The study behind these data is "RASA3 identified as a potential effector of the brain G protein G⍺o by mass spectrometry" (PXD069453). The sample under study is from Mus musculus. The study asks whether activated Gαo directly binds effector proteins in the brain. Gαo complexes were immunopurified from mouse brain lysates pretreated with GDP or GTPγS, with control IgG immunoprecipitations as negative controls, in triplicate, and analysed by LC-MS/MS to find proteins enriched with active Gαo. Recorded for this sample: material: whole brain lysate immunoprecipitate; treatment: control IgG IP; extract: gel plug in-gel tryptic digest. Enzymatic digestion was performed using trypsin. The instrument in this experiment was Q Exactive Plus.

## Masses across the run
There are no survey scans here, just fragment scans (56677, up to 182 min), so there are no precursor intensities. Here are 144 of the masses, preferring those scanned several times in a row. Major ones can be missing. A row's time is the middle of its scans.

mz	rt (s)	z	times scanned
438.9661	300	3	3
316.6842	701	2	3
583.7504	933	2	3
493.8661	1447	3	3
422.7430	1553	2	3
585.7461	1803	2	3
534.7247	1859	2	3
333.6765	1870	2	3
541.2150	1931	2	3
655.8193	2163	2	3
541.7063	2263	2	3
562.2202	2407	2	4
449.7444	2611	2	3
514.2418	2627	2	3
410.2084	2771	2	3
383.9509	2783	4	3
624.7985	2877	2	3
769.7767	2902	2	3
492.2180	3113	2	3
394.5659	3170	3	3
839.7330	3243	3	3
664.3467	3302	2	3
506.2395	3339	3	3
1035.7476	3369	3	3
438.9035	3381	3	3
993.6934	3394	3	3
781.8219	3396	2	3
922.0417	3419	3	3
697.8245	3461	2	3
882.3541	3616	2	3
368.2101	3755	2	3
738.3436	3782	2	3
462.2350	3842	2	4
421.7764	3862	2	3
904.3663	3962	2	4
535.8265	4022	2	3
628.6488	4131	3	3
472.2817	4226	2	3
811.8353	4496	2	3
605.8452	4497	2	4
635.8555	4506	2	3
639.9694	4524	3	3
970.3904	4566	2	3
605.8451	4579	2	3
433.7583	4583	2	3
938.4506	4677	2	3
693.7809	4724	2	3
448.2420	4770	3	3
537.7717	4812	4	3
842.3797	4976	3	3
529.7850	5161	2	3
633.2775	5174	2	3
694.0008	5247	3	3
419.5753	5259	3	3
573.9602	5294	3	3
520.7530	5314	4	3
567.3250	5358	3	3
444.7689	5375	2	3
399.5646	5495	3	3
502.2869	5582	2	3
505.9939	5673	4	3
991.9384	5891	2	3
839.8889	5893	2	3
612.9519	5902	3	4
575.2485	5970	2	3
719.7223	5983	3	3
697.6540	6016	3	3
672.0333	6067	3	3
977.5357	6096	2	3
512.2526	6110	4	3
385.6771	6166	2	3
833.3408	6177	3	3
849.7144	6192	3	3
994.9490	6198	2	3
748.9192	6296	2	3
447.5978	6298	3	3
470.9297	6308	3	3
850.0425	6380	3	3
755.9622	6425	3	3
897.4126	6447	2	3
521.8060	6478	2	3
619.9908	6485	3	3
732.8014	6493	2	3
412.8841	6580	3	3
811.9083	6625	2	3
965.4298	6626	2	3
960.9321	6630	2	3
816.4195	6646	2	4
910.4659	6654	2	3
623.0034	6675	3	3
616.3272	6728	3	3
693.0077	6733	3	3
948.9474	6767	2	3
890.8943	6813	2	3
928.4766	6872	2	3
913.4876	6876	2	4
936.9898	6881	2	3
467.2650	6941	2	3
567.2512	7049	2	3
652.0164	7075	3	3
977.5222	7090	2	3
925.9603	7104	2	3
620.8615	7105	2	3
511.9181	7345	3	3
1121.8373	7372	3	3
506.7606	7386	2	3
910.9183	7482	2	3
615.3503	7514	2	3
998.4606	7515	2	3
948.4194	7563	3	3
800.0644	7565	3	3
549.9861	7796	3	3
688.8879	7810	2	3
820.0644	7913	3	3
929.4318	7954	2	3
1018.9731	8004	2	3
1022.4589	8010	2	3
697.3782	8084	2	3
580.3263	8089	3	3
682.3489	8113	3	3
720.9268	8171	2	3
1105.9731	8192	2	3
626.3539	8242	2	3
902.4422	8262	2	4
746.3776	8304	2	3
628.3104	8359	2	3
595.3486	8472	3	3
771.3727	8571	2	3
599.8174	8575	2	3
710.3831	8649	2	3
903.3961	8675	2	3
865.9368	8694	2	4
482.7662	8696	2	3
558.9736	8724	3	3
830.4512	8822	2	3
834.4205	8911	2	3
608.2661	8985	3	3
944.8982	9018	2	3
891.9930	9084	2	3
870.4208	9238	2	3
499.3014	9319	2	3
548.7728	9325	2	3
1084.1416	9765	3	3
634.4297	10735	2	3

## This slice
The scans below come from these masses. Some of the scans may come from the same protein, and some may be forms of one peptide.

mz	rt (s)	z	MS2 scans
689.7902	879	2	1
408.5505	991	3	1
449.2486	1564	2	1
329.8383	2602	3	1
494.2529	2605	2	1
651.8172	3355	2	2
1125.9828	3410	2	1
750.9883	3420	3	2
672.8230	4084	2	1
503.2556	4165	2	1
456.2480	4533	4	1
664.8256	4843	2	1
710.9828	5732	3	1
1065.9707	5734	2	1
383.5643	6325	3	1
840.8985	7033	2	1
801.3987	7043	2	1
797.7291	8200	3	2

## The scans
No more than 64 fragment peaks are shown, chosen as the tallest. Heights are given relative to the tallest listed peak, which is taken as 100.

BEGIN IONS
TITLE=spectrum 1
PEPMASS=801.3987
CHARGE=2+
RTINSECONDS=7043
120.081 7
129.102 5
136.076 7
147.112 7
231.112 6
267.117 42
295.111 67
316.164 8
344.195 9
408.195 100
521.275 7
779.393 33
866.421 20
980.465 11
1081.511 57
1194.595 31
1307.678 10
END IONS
Labelled peaks: 120.081 immonium F, 129.102 y1-H2O, 147.112 y1, 231.112 b2-CH4SO, 267.117 a2, 295.111 b2, 344.195 b3-CH4SO, 408.195 b3, 521.275 b4, 779.393 y7, 866.421 y8, 980.465 y9, 1081.511 y10, 1194.595 y11, 1307.678 y12
Top hit: M(+15.99)FLITNSPSSFVDK (prob. 99%)

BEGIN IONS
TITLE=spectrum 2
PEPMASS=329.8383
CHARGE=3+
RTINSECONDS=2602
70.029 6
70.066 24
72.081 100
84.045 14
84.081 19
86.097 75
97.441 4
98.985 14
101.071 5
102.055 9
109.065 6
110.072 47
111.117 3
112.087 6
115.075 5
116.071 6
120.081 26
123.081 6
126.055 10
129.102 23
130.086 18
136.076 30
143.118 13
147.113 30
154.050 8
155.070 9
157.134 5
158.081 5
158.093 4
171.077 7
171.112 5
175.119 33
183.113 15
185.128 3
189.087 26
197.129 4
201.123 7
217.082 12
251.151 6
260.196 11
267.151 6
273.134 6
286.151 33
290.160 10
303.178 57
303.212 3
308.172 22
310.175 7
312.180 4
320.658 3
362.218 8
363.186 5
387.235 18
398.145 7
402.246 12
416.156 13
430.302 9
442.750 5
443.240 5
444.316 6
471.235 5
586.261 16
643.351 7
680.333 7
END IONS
Labelled peaks: 72.081 immonium V, 84.045 immonium Q-NH3, 86.097 immonium L/I, 101.071 immonium Q, 110.072 immonium H, 112.087 immonium R-NH3, 136.076 immonium Y, 143.118 a2, 158.093 y1-NH3, 171.112 b2, 175.119 y1, 251.151 internal-LH, 273.134 y6³⁺, 286.151 y2-NH3, 290.160 b3-H2O, 303.178 y2, 308.172 b3, 402.246 y3, 416.156 internal-HYD, 443.240 a4, 471.235 b4, 586.261 b5, 680.333 y5
Top hit: GLHYDVQR (prob. 99%)

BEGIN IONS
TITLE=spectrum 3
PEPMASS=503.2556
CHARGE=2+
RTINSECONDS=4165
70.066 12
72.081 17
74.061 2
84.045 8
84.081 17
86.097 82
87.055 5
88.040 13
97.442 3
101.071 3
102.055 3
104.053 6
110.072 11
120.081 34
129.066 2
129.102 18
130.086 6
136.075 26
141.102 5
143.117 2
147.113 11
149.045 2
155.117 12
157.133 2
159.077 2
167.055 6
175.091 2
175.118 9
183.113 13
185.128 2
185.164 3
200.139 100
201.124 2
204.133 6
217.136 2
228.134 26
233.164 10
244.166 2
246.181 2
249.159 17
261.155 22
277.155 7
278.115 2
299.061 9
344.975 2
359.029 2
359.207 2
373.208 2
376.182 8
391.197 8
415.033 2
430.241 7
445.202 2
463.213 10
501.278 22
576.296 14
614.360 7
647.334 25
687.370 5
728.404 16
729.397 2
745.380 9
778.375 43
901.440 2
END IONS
Labelled peaks: 84.081 immonium K-NH3, 86.097 immonium L/I, 87.055 a1, 88.040 immonium D, 104.053 immonium M, 129.102 y1-H2O, 130.086 y1-NH3, 147.113 y1, 157.133 internal-AL-CO, 183.113 internal-LS-H2O, 185.128 internal-AL, 200.139 a2, 201.124 internal-LS, 204.133 y2, 228.134 b2, 261.155 y3, 376.182 y4, 445.202 y5-H2O, 463.213 y5, 576.296 y6, 647.334 y7, 778.375 y8
Top hit: NIMALSDGGK (prob. 99%)

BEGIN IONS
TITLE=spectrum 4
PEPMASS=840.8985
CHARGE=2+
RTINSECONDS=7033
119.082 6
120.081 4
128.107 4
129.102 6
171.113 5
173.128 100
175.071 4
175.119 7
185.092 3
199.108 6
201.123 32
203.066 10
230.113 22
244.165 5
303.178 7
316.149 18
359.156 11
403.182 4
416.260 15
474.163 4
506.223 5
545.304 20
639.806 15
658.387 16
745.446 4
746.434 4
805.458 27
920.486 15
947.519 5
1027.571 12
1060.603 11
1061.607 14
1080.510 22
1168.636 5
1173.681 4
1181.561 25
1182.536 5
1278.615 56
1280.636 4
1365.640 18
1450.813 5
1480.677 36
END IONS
Labelled peaks: 120.081 immonium F, 171.113 internal-PT-CO, 173.128 a2, 175.071 internal-DS-CO, 175.119 y1, 185.092 internal-SP, 199.108 internal-PT, 201.123 b2, 203.066 internal-DS, 303.178 y2, 316.149 b3, 403.182 b4, 416.260 y3, 474.163 internal-PTC(+57.02)D, 545.304 y4, 639.806 y10²⁺, 658.387 y5, 805.458 y6, 920.486 y7, 1080.510 y8, 1181.561 y9, 1278.615 y10, 1365.640 y11, 1480.677 y12
Top hit: TVDSPTC(+57.02)DFLELQR (prob. 99%)

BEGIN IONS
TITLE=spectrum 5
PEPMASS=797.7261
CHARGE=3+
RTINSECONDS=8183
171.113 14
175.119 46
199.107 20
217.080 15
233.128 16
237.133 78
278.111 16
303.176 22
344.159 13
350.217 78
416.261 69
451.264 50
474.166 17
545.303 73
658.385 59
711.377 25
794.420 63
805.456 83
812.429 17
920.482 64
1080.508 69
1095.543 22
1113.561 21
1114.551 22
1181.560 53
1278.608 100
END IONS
Against scan 4, the neutral mass is about 710.37 Da heavier. Recurring here: that scan's y3, y4, y5, y6, y7, y8, y9 and y10. Moved by the same mass: scan 4's b4 to 1113.561 (b10 here).
Labelled peaks: 171.113 internal-TP-CO, 175.119 y1, 199.107 internal-TP, 237.133 b2, 303.176 y2, 350.217 b3, 416.261 y3, 451.264 b4, 474.166 internal-PTC(+57.02)D, 545.303 y4, 658.385 y5, 711.377 b6, 794.420 b7-H2O, 805.456 y6, 812.429 b7, 920.482 y7, 1080.508 y8, 1095.543 b10-H2O, 1113.561 b10, 1181.560 y9, 1278.608 y10
Top hit: VHLTPYTVDSPTC(+57.02)DFLELQR (prob. 99%)

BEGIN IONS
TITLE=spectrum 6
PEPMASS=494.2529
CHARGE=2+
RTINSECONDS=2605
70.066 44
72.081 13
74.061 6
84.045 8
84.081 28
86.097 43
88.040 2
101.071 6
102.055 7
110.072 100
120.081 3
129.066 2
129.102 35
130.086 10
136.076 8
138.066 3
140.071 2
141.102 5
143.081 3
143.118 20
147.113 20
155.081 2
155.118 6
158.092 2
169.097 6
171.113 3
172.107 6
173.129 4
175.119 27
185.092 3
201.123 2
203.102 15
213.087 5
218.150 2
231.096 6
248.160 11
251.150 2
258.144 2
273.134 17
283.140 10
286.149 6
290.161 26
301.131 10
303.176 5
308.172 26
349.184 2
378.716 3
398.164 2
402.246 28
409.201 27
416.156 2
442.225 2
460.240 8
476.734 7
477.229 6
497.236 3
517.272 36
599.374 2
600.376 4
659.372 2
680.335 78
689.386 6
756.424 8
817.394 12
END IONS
The same neutral mass as scan 2, in a different charge state and at about the same time. Recurring here: scan 2's b2, b3, y1, y2, y3 and y5.
Labelled peaks: 72.081 immonium V, 84.045 immonium Q-NH3, 86.097 immonium L/I, 88.040 immonium D, 101.071 immonium Q, 110.072 immonium H, 136.076 immonium Y, 143.118 a2, 158.092 y1-NH3, 171.113 b2, 175.119 y1, 251.150 internal-LH, 273.134 internal-HY-CO, 286.149 y2-NH3, 290.161 b3-H2O, 301.131 internal-HY, 303.176 y2, 308.172 b3, 402.246 y3, 409.201 y6²⁺, 416.156 internal-HYD, 517.272 y4, 680.335 y5, 817.394 y6
Top hit: GLHYDVQR (prob. 99%)

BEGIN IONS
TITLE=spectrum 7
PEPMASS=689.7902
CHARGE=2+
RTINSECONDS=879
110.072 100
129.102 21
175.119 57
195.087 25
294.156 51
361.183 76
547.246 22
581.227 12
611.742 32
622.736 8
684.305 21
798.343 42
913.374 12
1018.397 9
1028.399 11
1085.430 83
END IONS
Labelled peaks: 110.072 immonium H, 129.102 a2, 175.119 y1, 195.087 internal-GH, 294.156 b3, 361.183 y3, 547.246 y5, 581.227 b6, 611.742 y11²⁺, 684.305 y6, 798.343 y7, 913.374 y8, 1018.397 b10, 1028.399 y9, 1085.430 y10
Top hit: VGHGDDNHADADR (prob. 99%)

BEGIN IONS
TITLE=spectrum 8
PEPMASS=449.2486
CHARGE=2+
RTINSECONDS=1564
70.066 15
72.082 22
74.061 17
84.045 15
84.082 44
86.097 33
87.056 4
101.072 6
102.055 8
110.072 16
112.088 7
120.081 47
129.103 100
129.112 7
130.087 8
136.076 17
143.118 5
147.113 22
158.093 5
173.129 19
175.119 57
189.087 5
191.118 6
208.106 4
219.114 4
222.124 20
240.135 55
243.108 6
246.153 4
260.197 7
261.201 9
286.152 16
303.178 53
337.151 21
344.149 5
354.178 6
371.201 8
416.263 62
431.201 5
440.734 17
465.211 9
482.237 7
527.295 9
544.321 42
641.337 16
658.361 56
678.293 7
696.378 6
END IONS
Labelled peaks: 84.045 a1, 84.082 immonium K-NH3, 86.097 immonium L/I, 87.056 immonium N, 101.072 immonium Q, 112.088 immonium R-NH3, 158.093 y1-NH3, 175.119 y1, 222.124 b2-H2O, 240.135 b2, 243.108 internal-NQ, 286.152 y2-NH3, 303.178 y2, 337.151 b3-NH3, 354.178 b3, 416.263 y3, 440.734 precursor-NH3²⁺, 465.211 b4-NH3, 482.237 b4, 527.295 y4-NH3, 544.321 y4, 641.337 y5-NH3, 658.361 y5
Top hit: (-17.03)-QKNQLQR (prob. 99%)

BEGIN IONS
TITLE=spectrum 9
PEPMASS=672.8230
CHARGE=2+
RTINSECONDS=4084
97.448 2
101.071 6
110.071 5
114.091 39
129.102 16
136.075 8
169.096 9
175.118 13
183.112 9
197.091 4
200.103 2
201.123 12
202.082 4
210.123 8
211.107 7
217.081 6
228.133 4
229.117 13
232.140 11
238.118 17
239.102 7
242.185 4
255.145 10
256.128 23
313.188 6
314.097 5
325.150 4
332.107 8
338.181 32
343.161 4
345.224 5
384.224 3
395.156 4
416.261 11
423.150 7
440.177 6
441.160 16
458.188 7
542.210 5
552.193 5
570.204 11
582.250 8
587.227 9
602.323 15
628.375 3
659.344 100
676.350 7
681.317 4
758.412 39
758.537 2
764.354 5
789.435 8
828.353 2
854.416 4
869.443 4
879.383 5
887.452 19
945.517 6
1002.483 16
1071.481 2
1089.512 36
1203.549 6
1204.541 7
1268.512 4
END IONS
Labelled peaks: 114.091 a1, 175.118 y1, 201.123 internal-EV-CO, 202.082 internal-NS, 211.107 internal-EV-H2O, 228.133 a2, 229.117 internal-EV, 232.140 y2, 238.118 b2-H2O, 239.102 b2-NH3, 256.128 b2, 314.097 internal-SDE-H2O, 325.150 b3-H2O, 332.107 internal-SDE, 343.161 b3, 345.224 y3, 416.261 y4, 440.177 b4-H2O, 441.160 b4-NH3, 458.188 b4, 570.204 b5-NH3, 587.227 b5, 602.323 y6, 659.344 y7, 758.412 y8, 869.443 y9-H2O, 887.452 y9, 1002.483 y10, 1089.512 y11, 1203.549 y12
Top hit: (+42.01)-VNSDEVGGEALGR (prob. 75%) or other (prob. 25%)

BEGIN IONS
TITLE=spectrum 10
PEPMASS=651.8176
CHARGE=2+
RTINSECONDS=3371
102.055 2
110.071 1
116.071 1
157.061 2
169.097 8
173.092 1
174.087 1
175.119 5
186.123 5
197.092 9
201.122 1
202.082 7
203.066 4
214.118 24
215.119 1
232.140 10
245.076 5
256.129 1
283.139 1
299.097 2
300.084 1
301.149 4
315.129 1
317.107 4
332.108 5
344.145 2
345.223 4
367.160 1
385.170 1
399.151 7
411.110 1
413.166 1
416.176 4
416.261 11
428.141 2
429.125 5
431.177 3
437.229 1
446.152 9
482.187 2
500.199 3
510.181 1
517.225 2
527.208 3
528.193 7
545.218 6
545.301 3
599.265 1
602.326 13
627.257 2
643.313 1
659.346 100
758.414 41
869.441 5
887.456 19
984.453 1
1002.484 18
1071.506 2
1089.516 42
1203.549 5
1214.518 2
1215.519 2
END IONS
Labelled peaks: 102.055 immonium E, 174.087 internal-NS-CO, 175.119 y1, 186.123 a2, 197.092 b2-NH3, 202.082 internal-NS, 203.066 internal-SD, 214.118 b2, 215.119 b2 isotope, 232.140 y2, 245.076 internal-DE, 283.139 b3-H2O, 299.097 internal-NSD-H2O, 301.149 b3, 315.129 internal-GGEA, 317.107 internal-NSD, 332.108 internal-SDE, 344.145 internal-DEV, 345.223 y3, 399.151 b4-NH3, 416.176 b4, 416.261 y4, 431.177 internal-SDEV, 446.152 internal-NSDE, 517.225 a5, 527.208 b5-H2O, 528.193 b5-NH3, 545.218 b5, 545.301 y5, 602.326 y6, 627.257 b6-NH3, 659.346 y7, 758.414 y8, 869.441 y9-H2O, 887.456 y9, 1002.484 y10, 1089.516 y11, 1203.549 y12
Top hit: VNSDEVGGEALGR (prob. 99%)

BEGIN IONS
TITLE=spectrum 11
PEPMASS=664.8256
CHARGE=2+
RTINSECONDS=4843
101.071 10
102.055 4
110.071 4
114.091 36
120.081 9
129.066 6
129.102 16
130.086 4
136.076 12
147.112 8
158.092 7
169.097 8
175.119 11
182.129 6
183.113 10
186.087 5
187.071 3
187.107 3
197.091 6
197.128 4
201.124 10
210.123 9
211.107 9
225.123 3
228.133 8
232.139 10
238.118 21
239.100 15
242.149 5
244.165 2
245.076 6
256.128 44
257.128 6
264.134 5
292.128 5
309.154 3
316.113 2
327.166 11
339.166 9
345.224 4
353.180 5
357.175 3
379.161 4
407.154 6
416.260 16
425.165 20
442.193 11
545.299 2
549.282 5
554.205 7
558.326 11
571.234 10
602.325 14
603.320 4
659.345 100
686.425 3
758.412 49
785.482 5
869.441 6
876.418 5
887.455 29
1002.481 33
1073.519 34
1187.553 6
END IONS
Labelled peaks: 102.055 immonium E, 114.091 a1, 158.092 y1-NH3, 175.119 y1, 186.087 internal-NA, 187.071 internal-AD, 228.133 a2, 232.139 y2, 238.118 b2-H2O, 239.100 b2-NH3, 242.149 internal-ALG, 245.076 internal-DE, 256.128 b2, 309.154 b3-H2O, 316.113 internal-ADE, 327.166 b3, 345.224 y3, 416.260 y4, 425.165 b4-NH3, 442.193 b4, 545.299 y5, 554.205 b5-NH3, 571.234 b5, 602.325 y6, 659.345 y7, 758.412 y8, 869.441 y9-H2O, 887.455 y9, 1002.481 y10, 1073.519 y11, 1187.553 y12
Top hit: (+42.01)-VNADEVGGEALGR (prob. 60%) or other (prob. 40%)

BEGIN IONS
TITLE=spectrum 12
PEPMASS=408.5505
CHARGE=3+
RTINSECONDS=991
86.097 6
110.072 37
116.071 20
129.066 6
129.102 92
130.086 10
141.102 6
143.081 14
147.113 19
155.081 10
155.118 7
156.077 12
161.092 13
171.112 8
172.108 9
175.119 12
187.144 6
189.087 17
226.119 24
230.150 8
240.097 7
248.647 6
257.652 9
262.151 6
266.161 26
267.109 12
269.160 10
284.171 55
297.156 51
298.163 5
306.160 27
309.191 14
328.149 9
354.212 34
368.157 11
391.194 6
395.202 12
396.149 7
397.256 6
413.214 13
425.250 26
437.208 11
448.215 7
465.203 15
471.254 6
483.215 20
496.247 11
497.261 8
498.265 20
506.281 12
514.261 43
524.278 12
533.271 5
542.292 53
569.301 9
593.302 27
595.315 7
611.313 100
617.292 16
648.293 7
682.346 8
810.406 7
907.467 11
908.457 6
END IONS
Labelled peaks: 110.072 immonium H, 129.066 internal-GA, 129.102 y1-H2O, 130.086 y1-NH3, 143.081 internal-AA, 147.113 y1, 155.081 internal-PG, 161.092 a2, 189.087 b2, 226.119 internal-PGA, 230.150 internal-TK, 266.161 y2-H2O, 267.109 internal-EH, 284.171 y2, 297.156 y5-H2O²⁺, 298.163 b7-H2O²⁺, 306.160 y5²⁺, 328.149 internal-PTE, 354.212 internal-KPGA, 368.157 internal-TEH, 395.202 y3-H2O, 413.214 y3, 471.254 b5, 496.247 y4-H2O, 514.261 y4, 524.278 b6-H2O, 542.292 b6, 593.302 y5-H2O, 595.315 b7-H2O, 611.313 y5, 682.346 y6, 810.406 y8, 907.467 y9
Top hit: STKPGAAPTEHK (prob. 99%)

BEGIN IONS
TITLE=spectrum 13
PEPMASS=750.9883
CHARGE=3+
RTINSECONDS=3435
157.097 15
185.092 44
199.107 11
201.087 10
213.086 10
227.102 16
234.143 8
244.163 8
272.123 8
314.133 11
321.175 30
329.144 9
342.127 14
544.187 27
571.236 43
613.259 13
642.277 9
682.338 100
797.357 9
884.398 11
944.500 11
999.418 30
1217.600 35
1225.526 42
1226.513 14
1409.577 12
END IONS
Labelled peaks: 157.097 internal-PS-CO, 185.092 internal-PS, 199.107 internal-PT, 201.087 b2, 213.086 internal-PD, 227.102 internal-EP, 234.143 y2, 272.123 b3, 314.133 internal-PDT, 321.175 y3, 342.127 internal-PED, 544.187 internal-PEDSD, 571.236 internal-PDTGAE, 613.259 y11²⁺, 642.277 b7, 682.338 y6, 797.357 y7, 884.398 y8, 999.418 y9, 1225.526 y11
Top hit: EAAPDTGAEPSPEDSDPTYSSK (prob. 90%)

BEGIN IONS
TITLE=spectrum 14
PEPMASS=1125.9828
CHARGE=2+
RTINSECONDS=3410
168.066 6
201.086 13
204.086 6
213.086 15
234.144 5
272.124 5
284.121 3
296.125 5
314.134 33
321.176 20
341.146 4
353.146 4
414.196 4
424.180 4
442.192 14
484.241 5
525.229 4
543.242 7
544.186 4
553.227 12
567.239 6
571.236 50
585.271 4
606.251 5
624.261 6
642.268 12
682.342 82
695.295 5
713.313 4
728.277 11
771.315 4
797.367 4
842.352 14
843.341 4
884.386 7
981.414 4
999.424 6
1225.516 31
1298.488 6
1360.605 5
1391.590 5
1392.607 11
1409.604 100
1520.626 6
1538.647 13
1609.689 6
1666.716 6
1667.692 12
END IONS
The same neutral mass as scan 13, at another charge and at about the same time. Shared peaks include scan 13's b3, b7, y2, y3, y6, y7, y9 and y11.
Labelled peaks: 201.086 b2, 213.086 internal-PD, 234.144 y2, 272.124 b3, 284.121 internal-APD, 296.125 internal-PDT-H2O, 314.134 internal-PDT, 321.176 y3, 442.192 internal-PDTGA, 484.241 y4, 544.186 internal-PEDSD, 567.239 b6-H2O, 571.236 internal-PDTGAE, 624.261 b7-H2O, 642.268 b7, 682.342 y6, 695.295 b8-H2O, 713.313 b8, 797.367 y7, 842.352 b9, 981.414 y9-H2O, 999.424 y9, 1225.516 y11, 1391.590 y13-H2O, 1409.604 y13, 1520.626 y14-H2O, 1538.647 y14, 1609.689 y15, 1666.716 y16
Top hit: EAAPDTGAEPSPEDSDPTYSSK (prob. 99%)

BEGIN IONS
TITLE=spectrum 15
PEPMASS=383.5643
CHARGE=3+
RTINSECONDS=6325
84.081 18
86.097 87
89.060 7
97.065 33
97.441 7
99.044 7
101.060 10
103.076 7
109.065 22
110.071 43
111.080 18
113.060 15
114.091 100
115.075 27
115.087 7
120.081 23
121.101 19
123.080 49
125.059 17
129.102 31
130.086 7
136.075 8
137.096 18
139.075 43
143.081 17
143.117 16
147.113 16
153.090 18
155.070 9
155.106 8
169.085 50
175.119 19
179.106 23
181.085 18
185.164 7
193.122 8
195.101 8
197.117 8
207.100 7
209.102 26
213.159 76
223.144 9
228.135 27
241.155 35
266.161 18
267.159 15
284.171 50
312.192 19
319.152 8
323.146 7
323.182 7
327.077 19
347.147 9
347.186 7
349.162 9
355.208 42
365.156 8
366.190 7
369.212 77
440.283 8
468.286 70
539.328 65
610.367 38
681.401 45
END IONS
Labelled peaks: 84.081 immonium K-NH3, 86.097 immonium L/I, 110.071 immonium H, 114.091 a1, 115.087 internal-AA-CO, 129.102 y1-H2O, 130.086 y1-NH3, 143.081 internal-AA, 147.113 y1, 209.102 internal-AH, 213.159 a2, 223.144 b2-H2O, 228.135 internal-VAG, 241.155 b2, 266.161 y2-H2O, 284.171 y2, 312.192 b3, 355.208 y3, 369.212 b4, 468.286 b5, 539.328 b6, 610.367 b7, 681.401 b8
Top hit: (+42.01)-VVAGVAAALAHK (prob. 90%)

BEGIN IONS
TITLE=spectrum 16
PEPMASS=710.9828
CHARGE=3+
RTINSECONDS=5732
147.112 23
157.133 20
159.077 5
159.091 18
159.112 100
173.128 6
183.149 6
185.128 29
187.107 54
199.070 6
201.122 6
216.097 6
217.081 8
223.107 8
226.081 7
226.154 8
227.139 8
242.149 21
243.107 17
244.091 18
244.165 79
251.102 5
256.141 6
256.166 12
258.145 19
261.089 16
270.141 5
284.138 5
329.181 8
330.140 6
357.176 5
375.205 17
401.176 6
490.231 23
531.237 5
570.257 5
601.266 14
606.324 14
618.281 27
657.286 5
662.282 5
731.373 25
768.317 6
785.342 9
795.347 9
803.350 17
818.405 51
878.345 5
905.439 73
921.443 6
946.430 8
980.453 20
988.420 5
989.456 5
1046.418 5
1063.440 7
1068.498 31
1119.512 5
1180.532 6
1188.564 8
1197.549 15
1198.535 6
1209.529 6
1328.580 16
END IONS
Labelled peaks: 147.112 y1, 159.077 internal-AS, 159.112 a2, 173.128 internal-SL-CO, 187.107 b2, 199.070 internal-SE-H2O, 201.122 internal-SL, 216.097 internal-QS, 217.081 internal-SE, 223.107 internal-YS-CO, 226.154 y2-H2O, 227.139 y2-NH3, 242.149 internal-LQ, 243.107 internal-NQ, 244.091 internal-QD, 244.165 y2, 251.102 internal-YS, 258.145 b3, 261.089 internal-EM, 329.181 internal-SLQ, 330.140 internal-SNQ, 357.176 internal-LQD, 375.205 y3, 401.176 internal-ASNQ, 490.231 y4, 601.266 y5-NH3, 657.286 b7-NH3, 731.373 y6, 785.342 b8-H2O, 803.350 b8, 818.405 y7, 905.439 y8, 1063.440 b10, 1068.498 y9, 1197.549 y10, 1328.580 y11
Top hit: SVASNQSEMEYSSLQDMPK (prob. 99%)

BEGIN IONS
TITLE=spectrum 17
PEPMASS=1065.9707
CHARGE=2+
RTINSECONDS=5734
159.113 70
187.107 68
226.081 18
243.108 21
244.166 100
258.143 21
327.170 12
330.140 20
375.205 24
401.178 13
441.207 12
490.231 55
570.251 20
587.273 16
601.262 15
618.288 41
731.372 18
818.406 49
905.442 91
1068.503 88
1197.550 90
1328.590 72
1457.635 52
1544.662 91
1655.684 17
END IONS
Same neutral mass as scan 16, in a different charge state and at about the same time. Recurring here: that scan's y3, y4, y6, y7, y8, y9, y10 and y11.
Labelled peaks: 159.113 a2, 187.107 b2, 243.108 internal-NQ, 244.166 y2, 258.143 b3, 327.170 b4-H2O, 330.140 internal-SNQ, 375.205 y3, 401.178 internal-ASNQ, 441.207 b5-H2O, 490.231 y4, 570.251 b6-NH3, 587.273 b6, 601.262 y5-NH3, 618.288 y5, 731.372 y6, 818.406 y7, 905.442 y8, 1068.503 y9, 1197.550 y10, 1328.590 y11, 1457.635 y12, 1544.662 y13, 1655.684 y14-NH3
Top hit: SVASNQSEMEYSSLQDMPK (prob. 99%)

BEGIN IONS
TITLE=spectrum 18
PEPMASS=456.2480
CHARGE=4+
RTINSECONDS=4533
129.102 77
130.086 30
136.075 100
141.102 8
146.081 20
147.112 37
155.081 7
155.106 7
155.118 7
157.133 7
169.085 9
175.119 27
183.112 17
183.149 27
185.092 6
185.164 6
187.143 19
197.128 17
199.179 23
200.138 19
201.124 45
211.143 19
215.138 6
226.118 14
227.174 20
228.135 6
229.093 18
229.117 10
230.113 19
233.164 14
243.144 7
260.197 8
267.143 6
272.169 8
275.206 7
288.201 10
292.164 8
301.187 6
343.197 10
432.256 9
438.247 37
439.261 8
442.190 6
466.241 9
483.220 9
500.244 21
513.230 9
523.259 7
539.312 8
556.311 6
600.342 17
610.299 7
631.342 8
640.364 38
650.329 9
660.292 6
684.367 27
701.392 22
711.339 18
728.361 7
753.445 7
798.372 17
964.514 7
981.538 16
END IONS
Labelled peaks: 129.102 y1-H2O, 130.086 y1-NH3, 136.075 immonium Y, 147.112 y1, 226.118 b2-NH3, 243.144 b2, 275.206 y2, 483.220 b4-NH3, 500.244 b4, 539.312 y4, 640.364 y5, 728.361 b6, 753.445 y6, 964.514 y8-NH3, 981.538 y8
Top hit: NKQELDINNITTYKK (prob. 99%)

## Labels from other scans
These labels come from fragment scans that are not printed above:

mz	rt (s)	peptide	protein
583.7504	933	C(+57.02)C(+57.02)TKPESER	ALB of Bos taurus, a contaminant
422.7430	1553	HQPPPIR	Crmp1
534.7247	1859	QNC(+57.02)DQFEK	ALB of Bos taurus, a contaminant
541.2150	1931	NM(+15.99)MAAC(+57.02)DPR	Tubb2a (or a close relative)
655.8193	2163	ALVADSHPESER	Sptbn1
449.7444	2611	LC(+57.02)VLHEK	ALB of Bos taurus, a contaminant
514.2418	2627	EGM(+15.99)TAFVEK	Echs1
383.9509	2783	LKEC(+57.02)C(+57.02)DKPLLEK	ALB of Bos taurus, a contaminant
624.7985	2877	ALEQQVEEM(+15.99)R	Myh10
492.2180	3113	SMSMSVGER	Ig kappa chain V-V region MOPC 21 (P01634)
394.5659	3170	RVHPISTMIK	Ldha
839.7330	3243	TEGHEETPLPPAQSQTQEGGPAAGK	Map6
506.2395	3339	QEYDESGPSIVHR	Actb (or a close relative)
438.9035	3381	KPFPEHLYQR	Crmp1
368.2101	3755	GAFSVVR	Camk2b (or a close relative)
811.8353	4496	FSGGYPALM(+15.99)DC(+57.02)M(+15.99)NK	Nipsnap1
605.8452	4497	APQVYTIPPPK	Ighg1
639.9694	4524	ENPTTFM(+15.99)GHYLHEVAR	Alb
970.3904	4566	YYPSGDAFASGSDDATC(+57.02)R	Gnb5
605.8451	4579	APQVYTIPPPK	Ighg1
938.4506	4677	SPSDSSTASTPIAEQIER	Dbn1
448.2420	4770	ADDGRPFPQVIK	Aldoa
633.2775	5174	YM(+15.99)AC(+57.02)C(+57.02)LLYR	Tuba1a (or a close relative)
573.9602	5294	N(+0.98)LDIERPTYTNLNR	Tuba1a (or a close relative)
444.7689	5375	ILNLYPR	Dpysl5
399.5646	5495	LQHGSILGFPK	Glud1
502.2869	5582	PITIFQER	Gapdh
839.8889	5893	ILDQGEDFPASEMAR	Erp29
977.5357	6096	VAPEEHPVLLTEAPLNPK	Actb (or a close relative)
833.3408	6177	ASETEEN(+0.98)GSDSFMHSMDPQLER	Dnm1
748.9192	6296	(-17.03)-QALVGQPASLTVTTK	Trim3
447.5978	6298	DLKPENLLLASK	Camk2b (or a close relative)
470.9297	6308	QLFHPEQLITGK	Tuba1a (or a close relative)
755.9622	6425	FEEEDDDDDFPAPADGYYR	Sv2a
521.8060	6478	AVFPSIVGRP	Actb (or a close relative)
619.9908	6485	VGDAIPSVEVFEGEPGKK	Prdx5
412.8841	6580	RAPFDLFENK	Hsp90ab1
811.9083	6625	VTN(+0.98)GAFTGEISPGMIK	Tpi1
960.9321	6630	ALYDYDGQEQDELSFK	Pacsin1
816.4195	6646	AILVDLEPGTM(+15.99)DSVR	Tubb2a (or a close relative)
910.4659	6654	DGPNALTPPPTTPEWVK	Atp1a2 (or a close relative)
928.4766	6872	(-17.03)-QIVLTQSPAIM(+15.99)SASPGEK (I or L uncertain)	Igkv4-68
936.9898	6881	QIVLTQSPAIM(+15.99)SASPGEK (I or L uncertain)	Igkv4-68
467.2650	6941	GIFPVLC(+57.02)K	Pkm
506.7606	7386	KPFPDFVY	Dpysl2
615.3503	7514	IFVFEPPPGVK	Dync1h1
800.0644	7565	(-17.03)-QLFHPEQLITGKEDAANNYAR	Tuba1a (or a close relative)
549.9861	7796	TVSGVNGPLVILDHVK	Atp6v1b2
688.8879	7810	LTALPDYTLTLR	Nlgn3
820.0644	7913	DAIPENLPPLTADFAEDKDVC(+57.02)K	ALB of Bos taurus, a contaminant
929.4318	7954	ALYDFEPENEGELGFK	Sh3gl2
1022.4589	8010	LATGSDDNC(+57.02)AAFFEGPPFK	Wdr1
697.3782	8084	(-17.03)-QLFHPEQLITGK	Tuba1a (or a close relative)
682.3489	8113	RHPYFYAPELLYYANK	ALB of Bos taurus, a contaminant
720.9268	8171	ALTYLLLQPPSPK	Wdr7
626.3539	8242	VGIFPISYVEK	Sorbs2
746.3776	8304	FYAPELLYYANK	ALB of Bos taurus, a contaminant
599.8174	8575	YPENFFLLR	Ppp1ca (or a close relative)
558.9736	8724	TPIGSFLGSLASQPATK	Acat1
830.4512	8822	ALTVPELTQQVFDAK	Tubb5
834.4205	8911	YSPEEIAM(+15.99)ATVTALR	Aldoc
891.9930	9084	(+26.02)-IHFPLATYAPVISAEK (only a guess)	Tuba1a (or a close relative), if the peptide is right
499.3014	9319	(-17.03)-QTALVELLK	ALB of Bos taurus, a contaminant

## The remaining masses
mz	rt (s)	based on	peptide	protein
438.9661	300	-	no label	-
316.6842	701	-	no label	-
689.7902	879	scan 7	VGHGDDNHADADR	Mtmr1
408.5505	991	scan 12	STKPGAAPTEHK	Ccar2
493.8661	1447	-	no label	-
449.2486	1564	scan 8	(-17.03)-QKNQLQR	Ccar2
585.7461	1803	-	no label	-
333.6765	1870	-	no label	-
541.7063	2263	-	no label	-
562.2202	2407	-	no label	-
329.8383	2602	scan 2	GLHYDVQR	Nt5dc3
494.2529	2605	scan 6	GLHYDVQR	Nt5dc3
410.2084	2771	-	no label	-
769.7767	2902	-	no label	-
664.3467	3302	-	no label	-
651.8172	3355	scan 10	VNSDEVGGEALGR	Hbb-b1 (or a close relative)
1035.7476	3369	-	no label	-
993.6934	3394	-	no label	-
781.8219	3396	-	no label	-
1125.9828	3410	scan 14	EAAPDTGAEPSPEDSDPTYSSK	Ccar2
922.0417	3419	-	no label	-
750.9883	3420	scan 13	EAAPDTGAEPSPEDSDPTYSSK	Ccar2
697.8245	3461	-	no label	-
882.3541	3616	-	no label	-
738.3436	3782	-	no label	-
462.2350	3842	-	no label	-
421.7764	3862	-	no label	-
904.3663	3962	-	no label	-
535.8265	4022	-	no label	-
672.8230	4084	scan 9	(+42.01)-VNSDEVGGEALGR (uncertain)	Hbb-b1 (or a close relative), if the peptide is right
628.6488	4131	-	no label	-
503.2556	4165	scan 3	NIMALSDGGK	Calb1
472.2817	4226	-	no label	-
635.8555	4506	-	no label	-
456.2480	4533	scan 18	NKQELDINNITTYKK	Calb1
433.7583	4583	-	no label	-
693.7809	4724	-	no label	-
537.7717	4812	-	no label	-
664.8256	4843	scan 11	(+42.01)-VNADEVGGEALGR (uncertain)	a variant or close relative of Hbb-b1, if the peptide is right
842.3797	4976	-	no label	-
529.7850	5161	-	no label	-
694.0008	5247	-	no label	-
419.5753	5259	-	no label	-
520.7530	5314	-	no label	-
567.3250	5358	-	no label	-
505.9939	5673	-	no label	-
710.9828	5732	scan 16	SVASNQSEMEYSSLQDMPK	Ccar2
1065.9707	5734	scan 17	SVASNQSEMEYSSLQDMPK	Ccar2
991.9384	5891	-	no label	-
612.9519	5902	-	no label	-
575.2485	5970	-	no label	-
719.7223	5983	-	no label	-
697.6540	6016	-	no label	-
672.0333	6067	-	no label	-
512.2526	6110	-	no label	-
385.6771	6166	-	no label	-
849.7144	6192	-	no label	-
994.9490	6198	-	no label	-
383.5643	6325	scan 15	(+42.01)-VVAGVAAALAHK	a variant or close relative of Hbb-b1
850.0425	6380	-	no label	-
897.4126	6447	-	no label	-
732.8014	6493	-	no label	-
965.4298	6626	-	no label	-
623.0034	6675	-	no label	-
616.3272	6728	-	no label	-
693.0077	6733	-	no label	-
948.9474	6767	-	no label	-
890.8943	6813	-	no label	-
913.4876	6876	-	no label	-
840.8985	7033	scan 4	TVDSPTC(+57.02)DFLELQR	Ccar2
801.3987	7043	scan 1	M(+15.99)FLITNSPSSFVDK	Nt5dc3
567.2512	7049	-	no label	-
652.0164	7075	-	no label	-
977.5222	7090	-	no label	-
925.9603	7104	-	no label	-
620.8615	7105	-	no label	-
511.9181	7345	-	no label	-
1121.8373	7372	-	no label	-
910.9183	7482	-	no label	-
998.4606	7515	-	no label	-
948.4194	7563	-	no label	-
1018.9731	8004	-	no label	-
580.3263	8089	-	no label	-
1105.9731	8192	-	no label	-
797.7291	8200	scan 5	VHLTPYTVDSPTC(+57.02)DFLELQR	Ccar2
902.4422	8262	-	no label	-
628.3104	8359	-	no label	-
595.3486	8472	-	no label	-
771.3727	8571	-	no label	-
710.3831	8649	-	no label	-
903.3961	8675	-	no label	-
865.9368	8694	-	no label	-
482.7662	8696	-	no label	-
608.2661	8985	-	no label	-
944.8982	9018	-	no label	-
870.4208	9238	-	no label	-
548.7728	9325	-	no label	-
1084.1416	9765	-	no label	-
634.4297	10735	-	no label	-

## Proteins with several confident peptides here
- Scans 1, 2 and 6: 2 peptides of 5'-nucleotidase domain-containing protein 3 (Nt5dc3, Q3UHB1). These scans cover residues 147-154 and 293-306 of its 546 residues.
- Scans 3 and 18: 2 peptides of Calbindin (Calb1, P12658). These scans cover residues 222-246 of its 261 residues.
- Scans 4, 5, 8, 12, 13, 14, 16 and 17: 6 peptides of Cell cycle and apoptosis regulator protein 2 (Ccar2, Q8VDP4). These scans cover residues 226-245, 288-309, 674-692, 788-799 and 880-886 of its 922 residues.
- Scans 10 and 15: 2 peptides of Hemoglobin subunit beta-1 (Hbb-b1, P02088) or of its close relatives. Scans 9 and 11 may belong here too.